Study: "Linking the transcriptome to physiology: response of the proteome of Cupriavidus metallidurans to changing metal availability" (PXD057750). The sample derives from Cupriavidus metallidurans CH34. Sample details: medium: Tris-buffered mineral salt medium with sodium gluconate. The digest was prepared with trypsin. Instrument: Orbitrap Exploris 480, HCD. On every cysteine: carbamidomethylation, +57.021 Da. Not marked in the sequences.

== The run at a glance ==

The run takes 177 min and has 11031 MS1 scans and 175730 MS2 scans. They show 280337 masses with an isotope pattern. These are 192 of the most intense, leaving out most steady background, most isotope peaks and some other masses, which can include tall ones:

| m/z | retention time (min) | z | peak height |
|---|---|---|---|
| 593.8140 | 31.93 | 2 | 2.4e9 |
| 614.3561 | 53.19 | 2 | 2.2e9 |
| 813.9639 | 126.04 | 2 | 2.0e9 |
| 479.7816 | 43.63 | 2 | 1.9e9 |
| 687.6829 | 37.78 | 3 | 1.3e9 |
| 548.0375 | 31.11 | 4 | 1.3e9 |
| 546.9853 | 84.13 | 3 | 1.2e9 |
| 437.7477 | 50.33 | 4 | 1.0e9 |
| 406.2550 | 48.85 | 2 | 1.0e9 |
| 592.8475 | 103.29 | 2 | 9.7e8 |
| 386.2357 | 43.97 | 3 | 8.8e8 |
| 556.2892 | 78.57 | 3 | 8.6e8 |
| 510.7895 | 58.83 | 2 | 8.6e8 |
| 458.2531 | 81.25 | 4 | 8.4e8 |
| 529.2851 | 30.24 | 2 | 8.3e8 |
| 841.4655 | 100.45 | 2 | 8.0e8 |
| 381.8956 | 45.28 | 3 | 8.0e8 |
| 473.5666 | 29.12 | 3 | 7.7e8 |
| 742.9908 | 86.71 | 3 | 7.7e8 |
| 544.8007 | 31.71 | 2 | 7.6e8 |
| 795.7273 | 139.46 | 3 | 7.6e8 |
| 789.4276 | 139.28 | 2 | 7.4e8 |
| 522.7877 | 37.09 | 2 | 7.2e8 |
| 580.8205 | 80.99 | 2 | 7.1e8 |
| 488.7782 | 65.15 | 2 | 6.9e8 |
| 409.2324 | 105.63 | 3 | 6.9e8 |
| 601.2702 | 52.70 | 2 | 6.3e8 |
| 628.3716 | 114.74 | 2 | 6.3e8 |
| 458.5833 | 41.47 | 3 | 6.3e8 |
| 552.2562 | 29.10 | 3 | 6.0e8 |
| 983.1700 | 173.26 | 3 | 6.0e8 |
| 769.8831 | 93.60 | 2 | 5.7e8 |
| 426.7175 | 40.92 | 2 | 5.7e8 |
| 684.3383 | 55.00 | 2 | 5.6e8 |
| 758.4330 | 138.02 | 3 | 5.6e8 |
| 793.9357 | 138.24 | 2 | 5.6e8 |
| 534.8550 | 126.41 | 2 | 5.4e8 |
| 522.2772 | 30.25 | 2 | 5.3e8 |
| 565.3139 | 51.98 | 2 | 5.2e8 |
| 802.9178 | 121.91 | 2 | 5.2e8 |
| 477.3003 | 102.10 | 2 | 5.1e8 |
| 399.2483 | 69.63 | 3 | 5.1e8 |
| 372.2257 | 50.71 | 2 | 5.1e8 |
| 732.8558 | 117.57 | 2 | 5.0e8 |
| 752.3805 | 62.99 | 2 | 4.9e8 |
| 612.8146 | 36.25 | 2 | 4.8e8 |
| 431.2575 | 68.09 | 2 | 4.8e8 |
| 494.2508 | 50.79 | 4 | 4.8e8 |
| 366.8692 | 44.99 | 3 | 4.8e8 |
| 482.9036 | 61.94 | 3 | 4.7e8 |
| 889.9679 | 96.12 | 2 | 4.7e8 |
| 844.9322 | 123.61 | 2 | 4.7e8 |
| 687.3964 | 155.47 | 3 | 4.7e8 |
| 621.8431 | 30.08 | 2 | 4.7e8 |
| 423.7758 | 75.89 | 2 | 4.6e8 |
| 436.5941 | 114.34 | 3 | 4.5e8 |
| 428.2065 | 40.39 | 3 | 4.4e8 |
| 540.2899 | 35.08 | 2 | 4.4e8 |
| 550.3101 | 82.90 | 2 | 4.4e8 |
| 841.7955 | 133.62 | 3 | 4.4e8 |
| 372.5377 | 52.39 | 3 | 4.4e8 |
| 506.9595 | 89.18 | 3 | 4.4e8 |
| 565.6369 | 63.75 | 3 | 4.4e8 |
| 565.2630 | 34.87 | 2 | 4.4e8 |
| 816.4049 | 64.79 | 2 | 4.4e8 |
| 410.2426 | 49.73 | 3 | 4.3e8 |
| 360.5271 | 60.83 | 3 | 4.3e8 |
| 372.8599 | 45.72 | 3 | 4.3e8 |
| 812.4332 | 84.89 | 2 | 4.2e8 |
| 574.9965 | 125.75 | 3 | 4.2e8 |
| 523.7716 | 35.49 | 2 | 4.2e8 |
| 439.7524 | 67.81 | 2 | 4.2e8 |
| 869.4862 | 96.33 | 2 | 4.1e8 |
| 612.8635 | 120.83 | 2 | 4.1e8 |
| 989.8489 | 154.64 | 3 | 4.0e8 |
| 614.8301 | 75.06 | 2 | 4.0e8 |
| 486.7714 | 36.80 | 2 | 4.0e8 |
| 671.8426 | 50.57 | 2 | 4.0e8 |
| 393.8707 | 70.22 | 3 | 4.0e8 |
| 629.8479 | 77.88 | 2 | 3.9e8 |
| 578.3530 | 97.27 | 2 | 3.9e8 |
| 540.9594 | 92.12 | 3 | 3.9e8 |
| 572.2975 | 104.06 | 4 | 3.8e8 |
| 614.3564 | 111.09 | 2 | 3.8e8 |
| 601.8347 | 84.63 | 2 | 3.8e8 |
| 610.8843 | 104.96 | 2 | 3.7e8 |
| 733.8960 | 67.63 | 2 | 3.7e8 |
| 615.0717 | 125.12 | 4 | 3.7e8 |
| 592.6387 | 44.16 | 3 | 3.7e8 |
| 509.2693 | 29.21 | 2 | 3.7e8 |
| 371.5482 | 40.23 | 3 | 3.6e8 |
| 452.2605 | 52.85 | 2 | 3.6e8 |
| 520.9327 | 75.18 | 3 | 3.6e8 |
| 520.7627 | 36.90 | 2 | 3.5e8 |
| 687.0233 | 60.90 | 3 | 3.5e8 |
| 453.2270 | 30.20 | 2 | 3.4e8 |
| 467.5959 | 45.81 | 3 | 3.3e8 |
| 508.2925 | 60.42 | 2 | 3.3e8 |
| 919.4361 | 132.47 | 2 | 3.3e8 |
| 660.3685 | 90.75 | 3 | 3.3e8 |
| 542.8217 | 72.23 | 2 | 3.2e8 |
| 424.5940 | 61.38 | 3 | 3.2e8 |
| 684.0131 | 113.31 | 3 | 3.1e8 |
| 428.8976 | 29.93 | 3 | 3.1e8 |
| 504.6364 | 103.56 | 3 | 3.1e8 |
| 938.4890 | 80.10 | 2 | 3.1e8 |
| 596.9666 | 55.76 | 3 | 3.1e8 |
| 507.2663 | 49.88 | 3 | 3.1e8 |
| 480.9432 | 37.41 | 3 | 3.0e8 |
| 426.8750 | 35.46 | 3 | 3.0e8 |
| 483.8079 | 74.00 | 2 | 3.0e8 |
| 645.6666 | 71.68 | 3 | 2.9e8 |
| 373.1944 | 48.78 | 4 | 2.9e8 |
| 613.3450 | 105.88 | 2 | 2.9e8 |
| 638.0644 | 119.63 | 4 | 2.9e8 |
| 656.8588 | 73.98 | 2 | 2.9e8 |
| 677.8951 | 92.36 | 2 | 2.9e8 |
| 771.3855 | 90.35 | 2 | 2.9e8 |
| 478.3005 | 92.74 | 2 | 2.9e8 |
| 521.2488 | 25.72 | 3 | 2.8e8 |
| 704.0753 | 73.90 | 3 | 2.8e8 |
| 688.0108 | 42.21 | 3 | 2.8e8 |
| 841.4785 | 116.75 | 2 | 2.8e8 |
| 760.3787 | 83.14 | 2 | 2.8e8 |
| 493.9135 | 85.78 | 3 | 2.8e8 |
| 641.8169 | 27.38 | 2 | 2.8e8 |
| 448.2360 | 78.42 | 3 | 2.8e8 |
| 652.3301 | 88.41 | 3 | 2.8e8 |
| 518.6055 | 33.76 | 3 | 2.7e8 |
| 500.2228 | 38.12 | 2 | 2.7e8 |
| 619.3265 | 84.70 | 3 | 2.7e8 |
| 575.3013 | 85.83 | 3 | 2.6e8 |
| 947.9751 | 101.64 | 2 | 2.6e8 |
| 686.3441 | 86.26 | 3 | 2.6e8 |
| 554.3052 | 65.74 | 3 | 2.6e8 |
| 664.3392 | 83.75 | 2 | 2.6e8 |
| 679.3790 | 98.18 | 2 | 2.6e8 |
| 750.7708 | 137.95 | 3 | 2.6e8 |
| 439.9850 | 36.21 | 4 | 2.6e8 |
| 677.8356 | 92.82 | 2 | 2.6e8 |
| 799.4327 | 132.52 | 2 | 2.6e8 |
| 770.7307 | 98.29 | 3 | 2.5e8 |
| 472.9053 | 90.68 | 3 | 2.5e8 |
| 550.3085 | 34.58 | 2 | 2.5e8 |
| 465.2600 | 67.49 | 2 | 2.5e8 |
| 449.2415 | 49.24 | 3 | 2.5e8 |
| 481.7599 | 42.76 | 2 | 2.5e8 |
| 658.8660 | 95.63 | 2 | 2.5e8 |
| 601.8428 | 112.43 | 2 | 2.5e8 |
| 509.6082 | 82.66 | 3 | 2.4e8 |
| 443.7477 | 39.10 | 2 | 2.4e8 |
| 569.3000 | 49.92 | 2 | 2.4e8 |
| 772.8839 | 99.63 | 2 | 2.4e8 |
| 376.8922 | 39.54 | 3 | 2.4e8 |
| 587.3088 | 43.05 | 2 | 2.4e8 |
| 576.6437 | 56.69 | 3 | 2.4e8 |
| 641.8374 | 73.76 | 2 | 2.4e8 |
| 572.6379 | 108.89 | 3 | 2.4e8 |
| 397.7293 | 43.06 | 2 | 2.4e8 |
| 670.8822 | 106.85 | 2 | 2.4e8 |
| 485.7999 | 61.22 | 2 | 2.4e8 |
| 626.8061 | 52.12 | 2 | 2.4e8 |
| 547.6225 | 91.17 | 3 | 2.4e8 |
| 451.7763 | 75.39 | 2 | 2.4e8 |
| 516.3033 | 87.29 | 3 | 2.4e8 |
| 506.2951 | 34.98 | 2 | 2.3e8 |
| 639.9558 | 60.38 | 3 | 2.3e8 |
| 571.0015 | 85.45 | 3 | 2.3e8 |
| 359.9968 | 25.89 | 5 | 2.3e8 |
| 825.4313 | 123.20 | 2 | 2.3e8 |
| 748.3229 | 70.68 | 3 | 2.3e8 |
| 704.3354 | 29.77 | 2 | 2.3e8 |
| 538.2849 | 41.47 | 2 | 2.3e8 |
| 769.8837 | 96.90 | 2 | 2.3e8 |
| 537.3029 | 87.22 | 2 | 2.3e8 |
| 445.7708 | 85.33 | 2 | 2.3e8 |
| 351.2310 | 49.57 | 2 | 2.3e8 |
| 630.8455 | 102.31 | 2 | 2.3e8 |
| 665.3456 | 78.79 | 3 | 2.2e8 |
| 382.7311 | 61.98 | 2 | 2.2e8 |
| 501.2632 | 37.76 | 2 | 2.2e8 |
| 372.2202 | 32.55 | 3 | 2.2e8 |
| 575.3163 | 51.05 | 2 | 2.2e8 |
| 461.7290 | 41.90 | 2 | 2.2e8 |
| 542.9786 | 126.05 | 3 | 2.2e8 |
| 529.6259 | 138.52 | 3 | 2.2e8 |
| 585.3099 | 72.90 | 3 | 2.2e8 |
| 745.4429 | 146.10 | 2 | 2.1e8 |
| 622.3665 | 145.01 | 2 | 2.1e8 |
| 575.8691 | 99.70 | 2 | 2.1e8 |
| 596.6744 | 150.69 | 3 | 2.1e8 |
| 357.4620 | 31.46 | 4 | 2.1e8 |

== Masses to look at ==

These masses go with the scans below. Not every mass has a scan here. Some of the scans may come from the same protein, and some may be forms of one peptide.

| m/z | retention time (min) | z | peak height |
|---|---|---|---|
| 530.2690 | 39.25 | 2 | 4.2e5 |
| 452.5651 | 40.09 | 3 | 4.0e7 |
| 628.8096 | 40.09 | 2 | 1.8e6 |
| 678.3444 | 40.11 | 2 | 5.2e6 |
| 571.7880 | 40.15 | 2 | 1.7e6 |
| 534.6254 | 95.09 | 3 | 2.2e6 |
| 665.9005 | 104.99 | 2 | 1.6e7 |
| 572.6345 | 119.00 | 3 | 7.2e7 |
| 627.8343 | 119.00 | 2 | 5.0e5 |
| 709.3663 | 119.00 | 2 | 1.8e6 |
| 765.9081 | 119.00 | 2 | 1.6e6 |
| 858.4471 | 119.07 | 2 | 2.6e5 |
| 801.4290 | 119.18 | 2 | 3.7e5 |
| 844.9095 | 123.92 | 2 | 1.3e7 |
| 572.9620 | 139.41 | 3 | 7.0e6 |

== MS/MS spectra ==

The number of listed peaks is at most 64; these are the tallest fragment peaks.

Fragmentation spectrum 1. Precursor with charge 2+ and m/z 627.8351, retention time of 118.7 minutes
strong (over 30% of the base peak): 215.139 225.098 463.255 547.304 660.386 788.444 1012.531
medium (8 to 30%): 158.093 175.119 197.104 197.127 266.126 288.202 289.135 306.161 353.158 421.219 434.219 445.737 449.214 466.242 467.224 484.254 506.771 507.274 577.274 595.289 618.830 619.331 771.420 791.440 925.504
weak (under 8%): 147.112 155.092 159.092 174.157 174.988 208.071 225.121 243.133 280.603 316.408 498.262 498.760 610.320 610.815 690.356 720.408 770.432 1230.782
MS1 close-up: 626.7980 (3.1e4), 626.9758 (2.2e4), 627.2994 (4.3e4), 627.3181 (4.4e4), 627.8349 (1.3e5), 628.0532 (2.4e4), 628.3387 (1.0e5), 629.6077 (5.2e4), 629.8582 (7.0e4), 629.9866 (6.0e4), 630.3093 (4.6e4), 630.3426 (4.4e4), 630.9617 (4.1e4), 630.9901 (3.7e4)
Peak labels:
y1 +R 175.119
y2 +M 306.161
y3 +Q 434.219
y4 +L 547.304
y5 +I 660.386
y6 +Q 788.444
y7 +H 925.504
y7++ 463.255
y8 +S 1012.531
y8++ 506.771
b2 +EL 243.133
b4 +SH 467.224
b5 +Q 595.289
y1-NH3 158.093
y2-NH3 289.135
y6-NH3 771.420
y8-NH3++ 498.262
b2-H2O 225.121
b4-H2O 449.214
b5-H2O 577.274
b6-H2O 690.356
a2 215.139
precursor-H2O++ 618.830
SH-CO internal 197.104
SH internal 225.098
HQ internal 266.126
SHQ internal 353.158
LSHQ internal 466.242
y8-NH3++ 13C 498.760
y8++ 13C 507.274
precursor-H2O++ 13C 619.331
ID: ELSHQILQMR (confident)
Source protein: Carboxypeptidase G2 (CPDG2) (Rmet_0024, Q1LSG6)

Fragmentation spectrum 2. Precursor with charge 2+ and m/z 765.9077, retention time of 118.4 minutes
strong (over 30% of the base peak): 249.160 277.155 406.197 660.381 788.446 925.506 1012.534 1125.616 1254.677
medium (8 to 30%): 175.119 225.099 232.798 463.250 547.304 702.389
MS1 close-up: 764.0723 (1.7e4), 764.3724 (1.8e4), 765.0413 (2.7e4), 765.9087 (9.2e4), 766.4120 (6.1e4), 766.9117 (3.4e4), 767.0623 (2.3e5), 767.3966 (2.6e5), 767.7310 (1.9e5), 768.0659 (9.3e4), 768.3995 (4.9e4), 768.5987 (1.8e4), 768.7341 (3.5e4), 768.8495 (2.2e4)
Relative to scan 1, the neutral mass is about 276.15 Da heavier. The two peak together, so the shorter may have broken off the longer in the ion source. Shared peaks include scan 1's y1, y4, y5, y6, y7, y7++ and y8.
Peak labels:
y1 +R 175.119
y4 +LQM 547.304
y5 +I 660.381
y6 +Q 788.446
y7 +H 925.506
y7++ 463.250
y8 +S 1012.534
y9 +L 1125.616
y10 +E 1254.677
b2 +LY 277.155
b3 +E 406.197
a2 249.160
SH internal 225.099
ID: LYELSHQILQMR (confident)
Source protein: Carboxypeptidase G2 (CPDG2) (Rmet_0024, Q1LSG6)

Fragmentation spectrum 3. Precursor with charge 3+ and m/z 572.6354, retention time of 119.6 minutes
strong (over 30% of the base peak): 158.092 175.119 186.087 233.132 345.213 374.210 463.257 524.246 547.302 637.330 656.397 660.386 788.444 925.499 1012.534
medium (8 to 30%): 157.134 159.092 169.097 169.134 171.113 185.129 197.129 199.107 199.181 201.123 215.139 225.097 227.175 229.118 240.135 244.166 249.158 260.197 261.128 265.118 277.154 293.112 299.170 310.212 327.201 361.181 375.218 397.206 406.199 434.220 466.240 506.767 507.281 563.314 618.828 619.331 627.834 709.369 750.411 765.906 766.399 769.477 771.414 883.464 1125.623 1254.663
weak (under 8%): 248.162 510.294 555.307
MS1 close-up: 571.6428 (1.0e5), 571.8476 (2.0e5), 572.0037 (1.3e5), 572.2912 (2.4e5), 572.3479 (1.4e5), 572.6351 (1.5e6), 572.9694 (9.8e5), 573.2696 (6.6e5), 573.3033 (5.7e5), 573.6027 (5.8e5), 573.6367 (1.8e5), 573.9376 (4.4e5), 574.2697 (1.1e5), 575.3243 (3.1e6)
Compared with scan 2, this peptide measures about 185.08 Da heavier. The two peak together, so the shorter may have broken off the longer in the ion source. The peaks in common include that scan's y4, y5, y6, y7, y7++, y8, y9 and y10.
Peak labels:
y1 +R 175.119
y3 +QM 434.220
y4 +L 547.302
y5 +I 660.386
y6 +Q 788.444
y7 +H 925.499
y7++ 463.257
y8 +S 1012.534
y8++ 506.767
y9 +L 1125.623
y9++ 563.314
y10 +E 1254.663
y10++ 627.834
y11++ +Y 709.369
y12++ +L 765.906
b2 +NA 186.087
b3 +L 299.170
y6-NH3 771.414
y10-H2O++ 618.828
a2 158.092
AL-CO internal 157.134
AL internal 185.129
IL-CO internal 199.181
LS internal 201.123
SH internal 225.097
IL internal 227.175
LY-CO internal 249.158
YE-CO internal 265.118
LY internal 277.154
YE internal 293.112
LYE internal 406.199
LSHQ internal 466.240
y10-H2O++ 13C 619.331
ID: NALYELSHQILQMR (confident)
Source protein: Carboxypeptidase G2 (CPDG2) (Rmet_0024, Q1LSG6)

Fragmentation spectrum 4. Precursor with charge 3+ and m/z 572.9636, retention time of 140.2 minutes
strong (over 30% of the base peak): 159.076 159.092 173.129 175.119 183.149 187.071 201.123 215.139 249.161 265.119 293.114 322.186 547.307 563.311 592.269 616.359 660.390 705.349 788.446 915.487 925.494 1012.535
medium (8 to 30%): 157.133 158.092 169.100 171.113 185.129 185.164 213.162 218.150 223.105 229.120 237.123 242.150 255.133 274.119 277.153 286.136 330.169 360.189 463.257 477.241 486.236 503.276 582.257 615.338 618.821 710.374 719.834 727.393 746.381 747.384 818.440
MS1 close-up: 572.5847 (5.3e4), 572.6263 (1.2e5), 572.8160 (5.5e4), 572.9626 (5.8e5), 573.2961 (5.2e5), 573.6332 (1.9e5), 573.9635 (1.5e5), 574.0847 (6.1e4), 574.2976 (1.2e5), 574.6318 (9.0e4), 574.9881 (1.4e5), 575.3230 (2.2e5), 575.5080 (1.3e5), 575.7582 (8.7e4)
Compared with scan 3, this peptide measures about 0.98 Da heavier. The peaks in common include that scan's y1, y4, y5, y6, y7, y7++, y8 and y9++. Moved by the same mass: that scan's b2 to 187.071.
Peak labels:
y1 +R 175.119
y4 +LQM 547.307
y5 +I 660.390
y6 +Q 788.446
y7 +H 925.494
y7++ 463.257
y8 +S 1012.535
y9++ +L 563.311
b2 +N[Deamidated]A 187.071
b5 +LYE 592.269
b6 +L 705.349
y1-NH3 158.092
y5-NH3++ 322.186
y10-H2O++ 618.821
a2 159.076
ELS internal 330.169
ID: N[Deamidated]ALYELSHQILQMR (fairly confident)
Source protein: Carboxypeptidase G2 (CPDG2) (Rmet_0024, Q1LSG6)

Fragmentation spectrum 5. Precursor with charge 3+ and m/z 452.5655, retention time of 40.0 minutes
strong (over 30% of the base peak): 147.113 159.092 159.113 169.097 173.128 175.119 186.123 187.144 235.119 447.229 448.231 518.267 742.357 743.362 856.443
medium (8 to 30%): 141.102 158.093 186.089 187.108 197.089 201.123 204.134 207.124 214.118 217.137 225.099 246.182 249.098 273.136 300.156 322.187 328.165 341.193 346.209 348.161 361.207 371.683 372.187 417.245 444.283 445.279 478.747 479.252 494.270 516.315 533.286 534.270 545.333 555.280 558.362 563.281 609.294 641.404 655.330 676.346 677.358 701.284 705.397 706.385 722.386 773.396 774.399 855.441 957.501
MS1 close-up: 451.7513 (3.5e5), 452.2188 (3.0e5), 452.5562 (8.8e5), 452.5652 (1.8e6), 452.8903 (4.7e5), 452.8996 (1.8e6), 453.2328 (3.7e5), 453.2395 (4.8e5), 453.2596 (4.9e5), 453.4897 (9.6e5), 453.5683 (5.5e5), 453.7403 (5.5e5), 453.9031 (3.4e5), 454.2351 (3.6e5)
Peak labels:
y1 +R 175.119
y4 +GTN 447.229
y5 +A 518.267
y6 +H 655.330
y6++ 328.165
y7 +S 742.357
y7++ 371.683
y8 +L 855.441
y9++ +T 478.747
b2 +VN 214.118
b10++ 534.270
y1-NH3 158.093
b2-NH3 197.089
a2 186.123
Imm-W 159.092
ID: VNWTLSHAGTNR (confident)
Source protein: Carboxypeptidase G2 (CPDG2) (Rmet_0024, Q1LSG6)
Probable second peptide in the scan: SIM[Oxidation]LVAQK (2+, m/z 453.26): y1 147.113, b2 201.123, y3 346.209, b3 348.161, y4 445.279, y5 558.362, y6 705.397

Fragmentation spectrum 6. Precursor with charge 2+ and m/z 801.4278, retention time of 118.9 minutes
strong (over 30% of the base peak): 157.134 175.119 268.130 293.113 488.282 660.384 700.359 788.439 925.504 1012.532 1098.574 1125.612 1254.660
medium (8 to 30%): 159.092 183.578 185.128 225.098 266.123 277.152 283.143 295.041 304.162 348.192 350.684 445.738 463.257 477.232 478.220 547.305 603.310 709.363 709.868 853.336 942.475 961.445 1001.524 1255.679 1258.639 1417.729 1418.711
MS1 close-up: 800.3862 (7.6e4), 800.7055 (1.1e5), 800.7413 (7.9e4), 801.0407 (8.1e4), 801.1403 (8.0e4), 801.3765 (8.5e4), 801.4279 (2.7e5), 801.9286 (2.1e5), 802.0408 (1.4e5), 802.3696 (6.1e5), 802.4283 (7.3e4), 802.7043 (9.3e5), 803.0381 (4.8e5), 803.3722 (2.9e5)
Compared with scan 2, this peptide measures about 71.04 Da heavier. Recurring here: scan 2's y4, y5, y6, y7, y7++, y8, y9 and y10. Shifted by that mass: that scan's b2 to 348.192 (b3 here), b3 to 477.232 (b4 here).
Peak labels:
y1 +R 175.119
y4 +LQM 547.305
y5 +I 660.384
y6 +Q 788.439
y7 +H 925.504
y7++ 463.257
y8 +S 1012.532
y9 +L 1125.612
y10 +E 1254.660
y11 +Y 1417.729
y11++ 709.363
b2 +AL 185.128
b3 +Y 348.192
b4 +E 477.232
b8 942.475
y11-H2O++ 700.359
a2 157.134
SH internal 225.098
HQ internal 266.123
LY internal 277.152
YE internal 293.113
y11++ 13C 709.868
ID: ALYELSHQILQMR (confident)
Source protein: Carboxypeptidase G2 (CPDG2) (Rmet_0024, Q1LSG6)

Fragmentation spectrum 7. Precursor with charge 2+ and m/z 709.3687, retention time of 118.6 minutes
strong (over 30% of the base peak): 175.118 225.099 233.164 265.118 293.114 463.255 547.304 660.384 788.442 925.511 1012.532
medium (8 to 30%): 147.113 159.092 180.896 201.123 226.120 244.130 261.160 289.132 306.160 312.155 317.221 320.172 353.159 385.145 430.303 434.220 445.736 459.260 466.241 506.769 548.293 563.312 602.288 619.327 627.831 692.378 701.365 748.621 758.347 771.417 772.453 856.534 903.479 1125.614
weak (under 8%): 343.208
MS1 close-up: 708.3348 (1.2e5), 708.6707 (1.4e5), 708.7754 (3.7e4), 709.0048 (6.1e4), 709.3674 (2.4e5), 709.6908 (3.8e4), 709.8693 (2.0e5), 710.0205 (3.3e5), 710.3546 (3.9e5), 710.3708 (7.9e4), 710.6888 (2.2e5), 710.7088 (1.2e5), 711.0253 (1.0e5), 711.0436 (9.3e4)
Against scan 2, the neutral mass is about 113.08 Da lighter. The two peak together, so the shorter may have broken off the longer in the ion source. The peaks in common include scan 2's y1, y4, y5, y6, y7, y7++, y8 and y9. Moved by the same mass: scan 2's b3 to 293.114 (b2 here).
Peak labels:
y1 +R 175.118
y2 +M 306.160
y3 +Q 434.220
y4 +L 547.304
y5 +I 660.384
y6 +Q 788.442
y7 +H 925.511
y7++ 463.255
y8 +S 1012.532
y8++ 506.769
y9 +L 1125.614
y9++ 563.312
y10++ +E 627.831
b2 +YE 293.114
b6 758.347
y2-NH3 289.132
y6-NH3 771.417
y10-NH3++ 619.327
a2 265.118
LS internal 201.123
SH internal 225.099
SHQ internal 353.159
LSHQ internal 466.241
ID: YELSHQILQMR (confident)
Source protein: Carboxypeptidase G2 (CPDG2) (Rmet_0024, Q1LSG6)

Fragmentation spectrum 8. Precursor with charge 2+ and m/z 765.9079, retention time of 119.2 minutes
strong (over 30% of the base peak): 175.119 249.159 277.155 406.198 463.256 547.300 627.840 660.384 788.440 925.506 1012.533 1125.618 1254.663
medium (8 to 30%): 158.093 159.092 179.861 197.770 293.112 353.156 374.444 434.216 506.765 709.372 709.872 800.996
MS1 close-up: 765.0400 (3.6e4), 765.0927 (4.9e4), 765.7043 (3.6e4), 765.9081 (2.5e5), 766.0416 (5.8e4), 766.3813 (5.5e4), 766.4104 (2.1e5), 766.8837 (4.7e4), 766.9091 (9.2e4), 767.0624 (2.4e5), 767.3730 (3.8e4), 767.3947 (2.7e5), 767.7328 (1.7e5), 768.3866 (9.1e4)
Same precursor as scan 2. Shared peaks include that scan's y4, y5, y6, y7, y7++, y8, y9 and y10.
Peak labels:
y1 +R 175.119
y3 +QM 434.216
y4 +L 547.300
y5 +I 660.384
y6 +Q 788.440
y7 +H 925.506
y7++ 463.256
y8 +S 1012.533
y8++ 506.765
y9 +L 1125.618
y10 +E 1254.663
y10++ 627.840
y11++ +Y 709.372
b2 +LY 277.155
b3 +E 406.198
y1-NH3 158.093
a2 249.159
YE internal 293.112
SHQ internal 353.156
y11++ 13C 709.872
ID: LYELSHQILQMR (confident)
Source protein: Carboxypeptidase G2 (CPDG2) (Rmet_0024, Q1LSG6)

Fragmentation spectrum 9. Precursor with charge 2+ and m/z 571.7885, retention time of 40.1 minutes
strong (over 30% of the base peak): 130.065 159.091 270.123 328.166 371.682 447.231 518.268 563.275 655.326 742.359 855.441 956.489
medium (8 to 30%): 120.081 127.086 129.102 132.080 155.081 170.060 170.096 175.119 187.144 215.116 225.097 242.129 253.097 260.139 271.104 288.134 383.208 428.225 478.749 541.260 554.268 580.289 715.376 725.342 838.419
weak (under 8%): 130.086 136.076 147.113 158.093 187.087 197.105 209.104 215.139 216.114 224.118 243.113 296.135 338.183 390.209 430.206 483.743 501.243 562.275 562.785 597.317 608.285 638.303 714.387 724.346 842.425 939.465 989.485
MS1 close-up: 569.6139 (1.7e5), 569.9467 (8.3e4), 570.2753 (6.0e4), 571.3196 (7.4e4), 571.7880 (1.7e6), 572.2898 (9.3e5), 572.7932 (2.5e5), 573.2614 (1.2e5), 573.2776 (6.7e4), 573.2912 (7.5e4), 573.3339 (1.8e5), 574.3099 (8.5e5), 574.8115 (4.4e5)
Against scan 5, this peptide measures about 213.11 Da lighter. Shared peaks include that scan's y4, y5, y6, y6++, y7, y7++, y8 and y9++.
Peak labels:
y1 +R 175.119
y3 +TN 390.209
y4 +G 447.231
y5 +A 518.268
y6 +H 655.326
y6++ 328.166
y7 +S 742.359
y7++ 371.682
y8 +L 855.441
y8++ 428.225
y9 +T 956.489
y9++ 478.749
b2 +WT 288.134
y1-NH3 158.093
y4-NH3 430.206
y5-NH3 501.243
y6-NH3 638.303
y7-H2O 724.346
y8-NH3 838.419
y9-NH3 939.465
b2-H2O 270.123
b3-H2O 383.208
a2 260.139
precursor-H2O++ 562.785
precursor-NH3++ 563.275
TL-CO internal 187.144
SH-CO internal 197.105
HA internal 209.104
TL internal 215.139
SH internal 225.097
SHA internal 296.135
LSH internal 338.183
Imm-W 159.091
ID: WTLSHAGTNR (confident)
Source protein: Carboxypeptidase G2 (CPDG2) (Rmet_0024, Q1LSG6)

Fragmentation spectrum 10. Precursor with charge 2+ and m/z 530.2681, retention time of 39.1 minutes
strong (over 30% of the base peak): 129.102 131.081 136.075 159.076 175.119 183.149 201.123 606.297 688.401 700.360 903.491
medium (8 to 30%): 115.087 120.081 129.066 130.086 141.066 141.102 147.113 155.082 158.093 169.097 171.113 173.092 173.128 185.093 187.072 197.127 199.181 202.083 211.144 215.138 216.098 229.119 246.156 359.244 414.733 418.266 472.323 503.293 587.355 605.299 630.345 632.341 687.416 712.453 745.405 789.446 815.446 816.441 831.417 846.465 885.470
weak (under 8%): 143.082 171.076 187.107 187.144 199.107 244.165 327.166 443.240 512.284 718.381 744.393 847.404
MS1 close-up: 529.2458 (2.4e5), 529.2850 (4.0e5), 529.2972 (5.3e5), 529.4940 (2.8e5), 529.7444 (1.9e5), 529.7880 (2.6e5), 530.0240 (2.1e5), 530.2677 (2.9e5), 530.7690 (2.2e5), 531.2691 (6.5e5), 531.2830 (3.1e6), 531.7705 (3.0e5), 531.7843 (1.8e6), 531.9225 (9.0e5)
Peak labels:
y1 +K 147.113
y4 +TGL 418.266
y6 +PD 630.345
y7 +N 744.393
y8 +S 831.417
b2 +DL 229.119
y1-H2O 129.102
y1-NH3 130.086
a2 201.123
ID: DLSNPDTGLK (fairly confident)
Source protein: Carboxypeptidase G2 (CPDG2) (Rmet_0024, Q1LSG6)

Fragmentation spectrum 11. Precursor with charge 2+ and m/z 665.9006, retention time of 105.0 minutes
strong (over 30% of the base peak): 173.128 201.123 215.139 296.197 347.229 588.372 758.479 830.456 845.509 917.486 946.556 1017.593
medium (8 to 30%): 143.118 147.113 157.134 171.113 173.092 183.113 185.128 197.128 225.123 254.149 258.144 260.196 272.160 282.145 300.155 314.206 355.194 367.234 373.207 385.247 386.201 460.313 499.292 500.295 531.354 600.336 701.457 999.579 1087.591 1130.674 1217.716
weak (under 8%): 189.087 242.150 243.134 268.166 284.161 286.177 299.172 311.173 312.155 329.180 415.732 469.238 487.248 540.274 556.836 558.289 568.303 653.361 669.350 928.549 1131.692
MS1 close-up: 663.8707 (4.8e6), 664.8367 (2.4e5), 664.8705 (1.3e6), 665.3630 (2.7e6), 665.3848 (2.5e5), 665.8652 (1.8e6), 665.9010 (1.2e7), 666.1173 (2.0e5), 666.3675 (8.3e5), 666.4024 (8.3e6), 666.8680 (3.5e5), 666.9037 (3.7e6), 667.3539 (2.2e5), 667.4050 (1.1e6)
Peak labels:
y1 +K 147.113
y2 +L 260.196
y3 +S 347.229
y4 +I 460.313
y5 +A 531.354
y6 +G 588.372
y7 +I 701.457
y8 +G 758.479
y9 +S 845.509
y10 +T 946.556
y11 +A 1017.593
y12 +L 1130.674
y13 +S 1217.716
b2 +LS 201.123
b3 +L 314.206
b4 +A 385.247
y10-H2O 928.549
y11-H2O 999.579
y11-H2O++ 500.295
y12-H2O++ 556.836
b2-H2O 183.113
b3-H2O 296.197
b4-H2O 367.234
a2 173.128
GI-CO internal 143.118
LA-CO internal 157.134
GI internal 171.113
AT internal 173.092
LA internal 185.128
TS internal 189.087
IGA internal 242.150
SLA-H2O internal 254.149
SGI internal 258.144
LAT-H2O internal 268.166
SLA internal 272.160
LAT internal 286.177
GIGA internal 299.172
GAIS internal 329.180
SLAT internal 373.207
ID: LSLATSGIGAISLK (confident)
Source protein: Carboxypeptidase G2 (CPDG2) (Rmet_0024, Q1LSG6)
Probable second peptide in the scan: EIGISPTALLCR (2+, m/z 665.36): b2 243.134, b3 300.155, y7 830.456, y8 917.486, y10 1087.591

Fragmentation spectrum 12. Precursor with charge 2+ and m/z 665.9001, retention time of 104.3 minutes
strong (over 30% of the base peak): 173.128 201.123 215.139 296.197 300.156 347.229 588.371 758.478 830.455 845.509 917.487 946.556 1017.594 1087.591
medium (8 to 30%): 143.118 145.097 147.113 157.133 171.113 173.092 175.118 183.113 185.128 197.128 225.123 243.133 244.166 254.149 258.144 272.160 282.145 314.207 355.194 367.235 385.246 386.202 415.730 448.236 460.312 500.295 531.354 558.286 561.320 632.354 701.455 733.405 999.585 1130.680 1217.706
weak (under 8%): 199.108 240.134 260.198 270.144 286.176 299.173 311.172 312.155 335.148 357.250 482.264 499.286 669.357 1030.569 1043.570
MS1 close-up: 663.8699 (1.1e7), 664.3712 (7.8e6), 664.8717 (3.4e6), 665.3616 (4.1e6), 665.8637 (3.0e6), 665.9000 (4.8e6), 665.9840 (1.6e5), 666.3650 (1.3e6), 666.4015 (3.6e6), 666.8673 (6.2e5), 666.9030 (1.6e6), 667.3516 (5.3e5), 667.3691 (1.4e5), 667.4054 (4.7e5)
Same precursor as scan 11. Shared peaks include scan 11's y6, y7, y8, y9, y10, y11, y12 and y13.
Peak labels:
y1 +K 147.113
y2 +L 260.198
y3 +S 347.229
y4 +I 460.312
y5 +A 531.354
y6 +G 588.371
y7 +I 701.455
y8 +G 758.478
y9 +S 845.509
y10 +T 946.556
y11 +A 1017.594
y12 +L 1130.680
y13 +S 1217.706
b2 +LS 201.123
b3 +L 314.207
b4 +A 385.246
y11-H2O 999.585
y11-H2O++ 500.295
b2-H2O 183.113
b3-H2O 296.197
b4-H2O 367.235
a2 173.128
a4 357.250
GI-CO internal 143.118
AT-CO internal 145.097
LA-CO internal 157.133
GI internal 171.113
AT internal 173.092
LA internal 185.128
SGI-H2O internal 240.134
SLA-H2O internal 254.149
SGI internal 258.144
SLA internal 272.160
LAT internal 286.176
GIGA internal 299.173
ID: LSLATSGIGAISLK (confident)
Source protein: Carboxypeptidase G2 (CPDG2) (Rmet_0024, Q1LSG6)

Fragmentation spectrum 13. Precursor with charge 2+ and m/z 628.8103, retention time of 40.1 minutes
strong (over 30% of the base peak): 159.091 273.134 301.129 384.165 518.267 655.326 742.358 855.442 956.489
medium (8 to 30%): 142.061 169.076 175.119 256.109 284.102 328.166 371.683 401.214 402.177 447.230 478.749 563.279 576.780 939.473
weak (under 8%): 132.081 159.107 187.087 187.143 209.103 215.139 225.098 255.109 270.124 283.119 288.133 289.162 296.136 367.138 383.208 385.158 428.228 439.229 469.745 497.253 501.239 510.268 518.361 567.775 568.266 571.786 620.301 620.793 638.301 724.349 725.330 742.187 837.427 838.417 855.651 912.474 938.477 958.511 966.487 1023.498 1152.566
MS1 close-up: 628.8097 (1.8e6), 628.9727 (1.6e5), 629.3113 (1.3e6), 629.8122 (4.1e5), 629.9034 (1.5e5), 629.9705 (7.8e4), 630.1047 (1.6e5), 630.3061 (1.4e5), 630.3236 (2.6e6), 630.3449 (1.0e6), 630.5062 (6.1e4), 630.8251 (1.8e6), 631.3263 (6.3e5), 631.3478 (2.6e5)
Compared with scan 5, this peptide measures about 99.07 Da lighter. The two peak together, so the shorter may have broken off the longer in the ion source. Recurring here: that scan's y4, y5, y6, y6++, y7, y7++, y8 and y9++.
Peak labels:
y1 +R 175.119
y2 +N 289.162
y4 +GT 447.230
y5 +A 518.267
y6 +H 655.326
y6++ 328.166
y7 +S 742.358
y7++ 371.683
y8 +L 855.442
y8++ 428.228
y9 +T 956.489
y9++ 478.749
y10++ +W 571.786
b2 +NW 301.129
b3 +T 402.177
y5-NH3 501.239
y6-NH3 638.301
y7-H2O 724.349
y7-NH3 725.330
y8-H2O 837.427
y8-NH3 838.417
y9-H2O 938.477
y9-H2O++ 469.745
y10-NH3++ 563.279
b2-H2O 283.119
b2-NH3 284.102
b3-H2O 384.165
b4-H2O 497.253
a2 273.134
precursor-NH3++ 620.301
TL-CO internal 187.143
HA internal 209.103
TL internal 215.139
SH internal 225.098
WT-H2O internal 270.124
WT internal 288.133
SHA internal 296.136
TLSH internal 439.229
Imm-W 159.091
ID: NWTLSHAGTNR (confident)
Source protein: Carboxypeptidase G2 (CPDG2) (Rmet_0024, Q1LSG6)

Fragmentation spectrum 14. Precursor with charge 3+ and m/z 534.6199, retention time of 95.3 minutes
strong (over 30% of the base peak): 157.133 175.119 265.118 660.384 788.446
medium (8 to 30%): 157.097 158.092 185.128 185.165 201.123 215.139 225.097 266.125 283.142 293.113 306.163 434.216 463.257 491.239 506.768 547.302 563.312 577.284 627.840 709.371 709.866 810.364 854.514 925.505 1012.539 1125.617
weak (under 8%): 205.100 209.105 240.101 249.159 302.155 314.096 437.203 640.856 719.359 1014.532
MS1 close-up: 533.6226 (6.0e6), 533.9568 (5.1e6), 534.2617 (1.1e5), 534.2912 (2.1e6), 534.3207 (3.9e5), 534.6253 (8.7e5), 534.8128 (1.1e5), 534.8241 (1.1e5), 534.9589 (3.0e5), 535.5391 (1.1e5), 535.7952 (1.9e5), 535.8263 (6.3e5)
Same neutral mass as scan 6, in a different charge state, but 24 min earlier. Shared peaks include scan 6's y4, y5, y6, y7, y7++, y8, y9 and y11++.
Peak labels:
y1 +R 175.119
y2 +M 306.163
y3 +Q 434.216
y4 +L 547.302
y5 +I 660.384
y6 +Q 788.446
y7 +H 925.505
y7++ 463.257
y8 +S 1012.539
y8++ 506.768
y9 +L 1125.617
y9++ 563.312
y10++ +E 627.840
y11++ +Y 709.371
b2 +AL 185.128
y1-NH3 158.092
a2 157.133
LS internal 201.123
SH internal 225.097
YE-CO internal 265.118
HQ internal 266.125
YE internal 293.113
y11++ 13C 709.866
ID: ALYELSHQILQMR (confident)
Source protein: Carboxypeptidase G2 (CPDG2) (Rmet_0024, Q1LSG6)

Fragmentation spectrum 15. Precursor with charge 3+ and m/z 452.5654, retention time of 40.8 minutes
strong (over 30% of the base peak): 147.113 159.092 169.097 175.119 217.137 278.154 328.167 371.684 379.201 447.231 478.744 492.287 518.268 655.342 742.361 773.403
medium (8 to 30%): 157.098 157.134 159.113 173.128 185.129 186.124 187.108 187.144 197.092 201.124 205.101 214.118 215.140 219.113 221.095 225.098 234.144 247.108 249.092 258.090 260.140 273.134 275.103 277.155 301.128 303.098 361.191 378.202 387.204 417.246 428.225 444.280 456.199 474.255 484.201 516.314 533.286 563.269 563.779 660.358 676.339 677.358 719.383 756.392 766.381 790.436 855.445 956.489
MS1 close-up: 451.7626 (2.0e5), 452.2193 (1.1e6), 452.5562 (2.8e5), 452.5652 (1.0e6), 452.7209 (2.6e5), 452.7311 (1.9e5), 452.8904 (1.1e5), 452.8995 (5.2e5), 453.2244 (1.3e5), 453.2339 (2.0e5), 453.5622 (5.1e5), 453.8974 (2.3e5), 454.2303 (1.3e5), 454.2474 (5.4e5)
The same precursor as scan 5. Recurring here: that scan's y1, y4, y5, y6++, y7, y7++, y8 and y9++.
Peak labels:
y1 +R 175.119
y4 +GTN 447.231
y5 +A 518.268
y6++ +H 328.167
y7 +S 742.361
y7++ 371.684
y8 +L 855.445
y8++ 428.225
y9 +T 956.489
y9++ 478.744
b2 +VN 214.118
y10-NH3++ 563.269
b2-NH3 197.092
a2 186.124
Imm-W 159.092
ID: VNWTLSHAGTNR (confident)
Source protein: Carboxypeptidase G2 (CPDG2) (Rmet_0024, Q1LSG6)

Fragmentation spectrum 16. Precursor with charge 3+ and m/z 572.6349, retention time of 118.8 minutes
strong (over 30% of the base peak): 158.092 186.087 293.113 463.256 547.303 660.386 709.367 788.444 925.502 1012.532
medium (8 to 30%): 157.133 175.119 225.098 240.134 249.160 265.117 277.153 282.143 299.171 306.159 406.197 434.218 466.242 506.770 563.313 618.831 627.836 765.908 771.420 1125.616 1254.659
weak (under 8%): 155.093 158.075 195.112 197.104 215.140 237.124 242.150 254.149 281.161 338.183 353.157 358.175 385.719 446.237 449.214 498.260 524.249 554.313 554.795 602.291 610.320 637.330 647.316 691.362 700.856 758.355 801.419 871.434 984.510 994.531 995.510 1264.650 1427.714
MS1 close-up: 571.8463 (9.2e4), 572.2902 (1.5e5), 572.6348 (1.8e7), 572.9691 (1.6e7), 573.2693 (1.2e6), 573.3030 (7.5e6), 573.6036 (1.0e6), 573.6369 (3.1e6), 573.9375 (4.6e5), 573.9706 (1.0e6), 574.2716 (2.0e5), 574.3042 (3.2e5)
Same precursor as scan 3. Recurring here: scan 3's y8, y8++, y9, y9++, y10, y10++, y11++ and y12++.
Peak labels:
y1 +R 175.119
y2 +M 306.159
y3 +Q 434.218
y4 +L 547.303
y5 +I 660.386
y6 +Q 788.444
y7 +H 925.502
y7++ 463.256
y8 +S 1012.532
y8++ 506.770
y9 +L 1125.616
y9++ 563.313
y10 +E 1254.659
y10++ 627.836
y11++ +Y 709.367
y12++ +L 765.908
y13++ +A 801.419
b2 +NA 186.087
b3 +L 299.171
y6-NH3 771.420
y8-H2O 994.531
y8-NH3 995.510
y8-NH3++ 498.260
y9-H2O++ 554.313
y9-NH3++ 554.795
y10-H2O++ 618.831
y11-NH3++ 700.856
b3-H2O 281.161
b3-NH3 282.143
a2 158.092
SH-CO internal 197.104
SH internal 225.098
QI internal 242.150
LY-CO internal 249.160
YE-CO internal 265.117
LY internal 277.153
YE internal 293.113
LSH internal 338.183
SHQ internal 353.157
LYE internal 406.197
LSHQ internal 466.242
ID: NALYELSHQILQMR (confident)
Source protein: Carboxypeptidase G2 (CPDG2) (Rmet_0024, Q1LSG6)

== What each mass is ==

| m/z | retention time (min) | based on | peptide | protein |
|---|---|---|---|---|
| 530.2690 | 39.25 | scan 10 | DLSNPDTGLK | Carboxypeptidase G2 (CPDG2) (Q1LSG6) |
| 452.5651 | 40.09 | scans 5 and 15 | VNWTLSHAGTNR | Carboxypeptidase G2 (CPDG2) (Q1LSG6) |
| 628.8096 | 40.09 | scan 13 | NWTLSHAGTNR | Carboxypeptidase G2 (CPDG2) (Q1LSG6) |
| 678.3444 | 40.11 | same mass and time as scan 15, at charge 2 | VNWTLSHAGTNR | Carboxypeptidase G2 (CPDG2) (Q1LSG6) |
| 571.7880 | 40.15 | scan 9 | WTLSHAGTNR | Carboxypeptidase G2 (CPDG2) (Q1LSG6) |
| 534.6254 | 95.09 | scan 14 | ALYELSHQILQMR | Carboxypeptidase G2 (CPDG2) (Q1LSG6) |
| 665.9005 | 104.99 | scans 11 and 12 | LSLATSGIGAISLK | Carboxypeptidase G2 (CPDG2) (Q1LSG6) |
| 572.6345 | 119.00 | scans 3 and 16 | NALYELSHQILQMR | Carboxypeptidase G2 (CPDG2) (Q1LSG6) |
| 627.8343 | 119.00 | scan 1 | ELSHQILQMR | Carboxypeptidase G2 (CPDG2) (Q1LSG6) |
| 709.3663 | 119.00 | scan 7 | YELSHQILQMR | Carboxypeptidase G2 (CPDG2) (Q1LSG6) |
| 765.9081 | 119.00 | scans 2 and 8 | LYELSHQILQMR | Carboxypeptidase G2 (CPDG2) (Q1LSG6) |
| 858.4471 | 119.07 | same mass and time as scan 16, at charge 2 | NALYELSHQILQMR | Carboxypeptidase G2 (CPDG2) (Q1LSG6) |
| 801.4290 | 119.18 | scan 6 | ALYELSHQILQMR | Carboxypeptidase G2 (CPDG2) (Q1LSG6) |
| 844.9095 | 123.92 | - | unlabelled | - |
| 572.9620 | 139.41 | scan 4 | N[Deamidated]ALYELSHQILQMR | Carboxypeptidase G2 (CPDG2) (Q1LSG6) |

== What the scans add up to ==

- Scans 1, 2, 3, 4, 5, 6, 7, 8, 9, 10, 11, 12, 13, 14, 15 and 16: 10 peptides of Carboxypeptidase G2 (CPDG2) (Rmet_0024, Q1LSG6). These scans cover residues 227-240 and 257-292 of its 438 residues.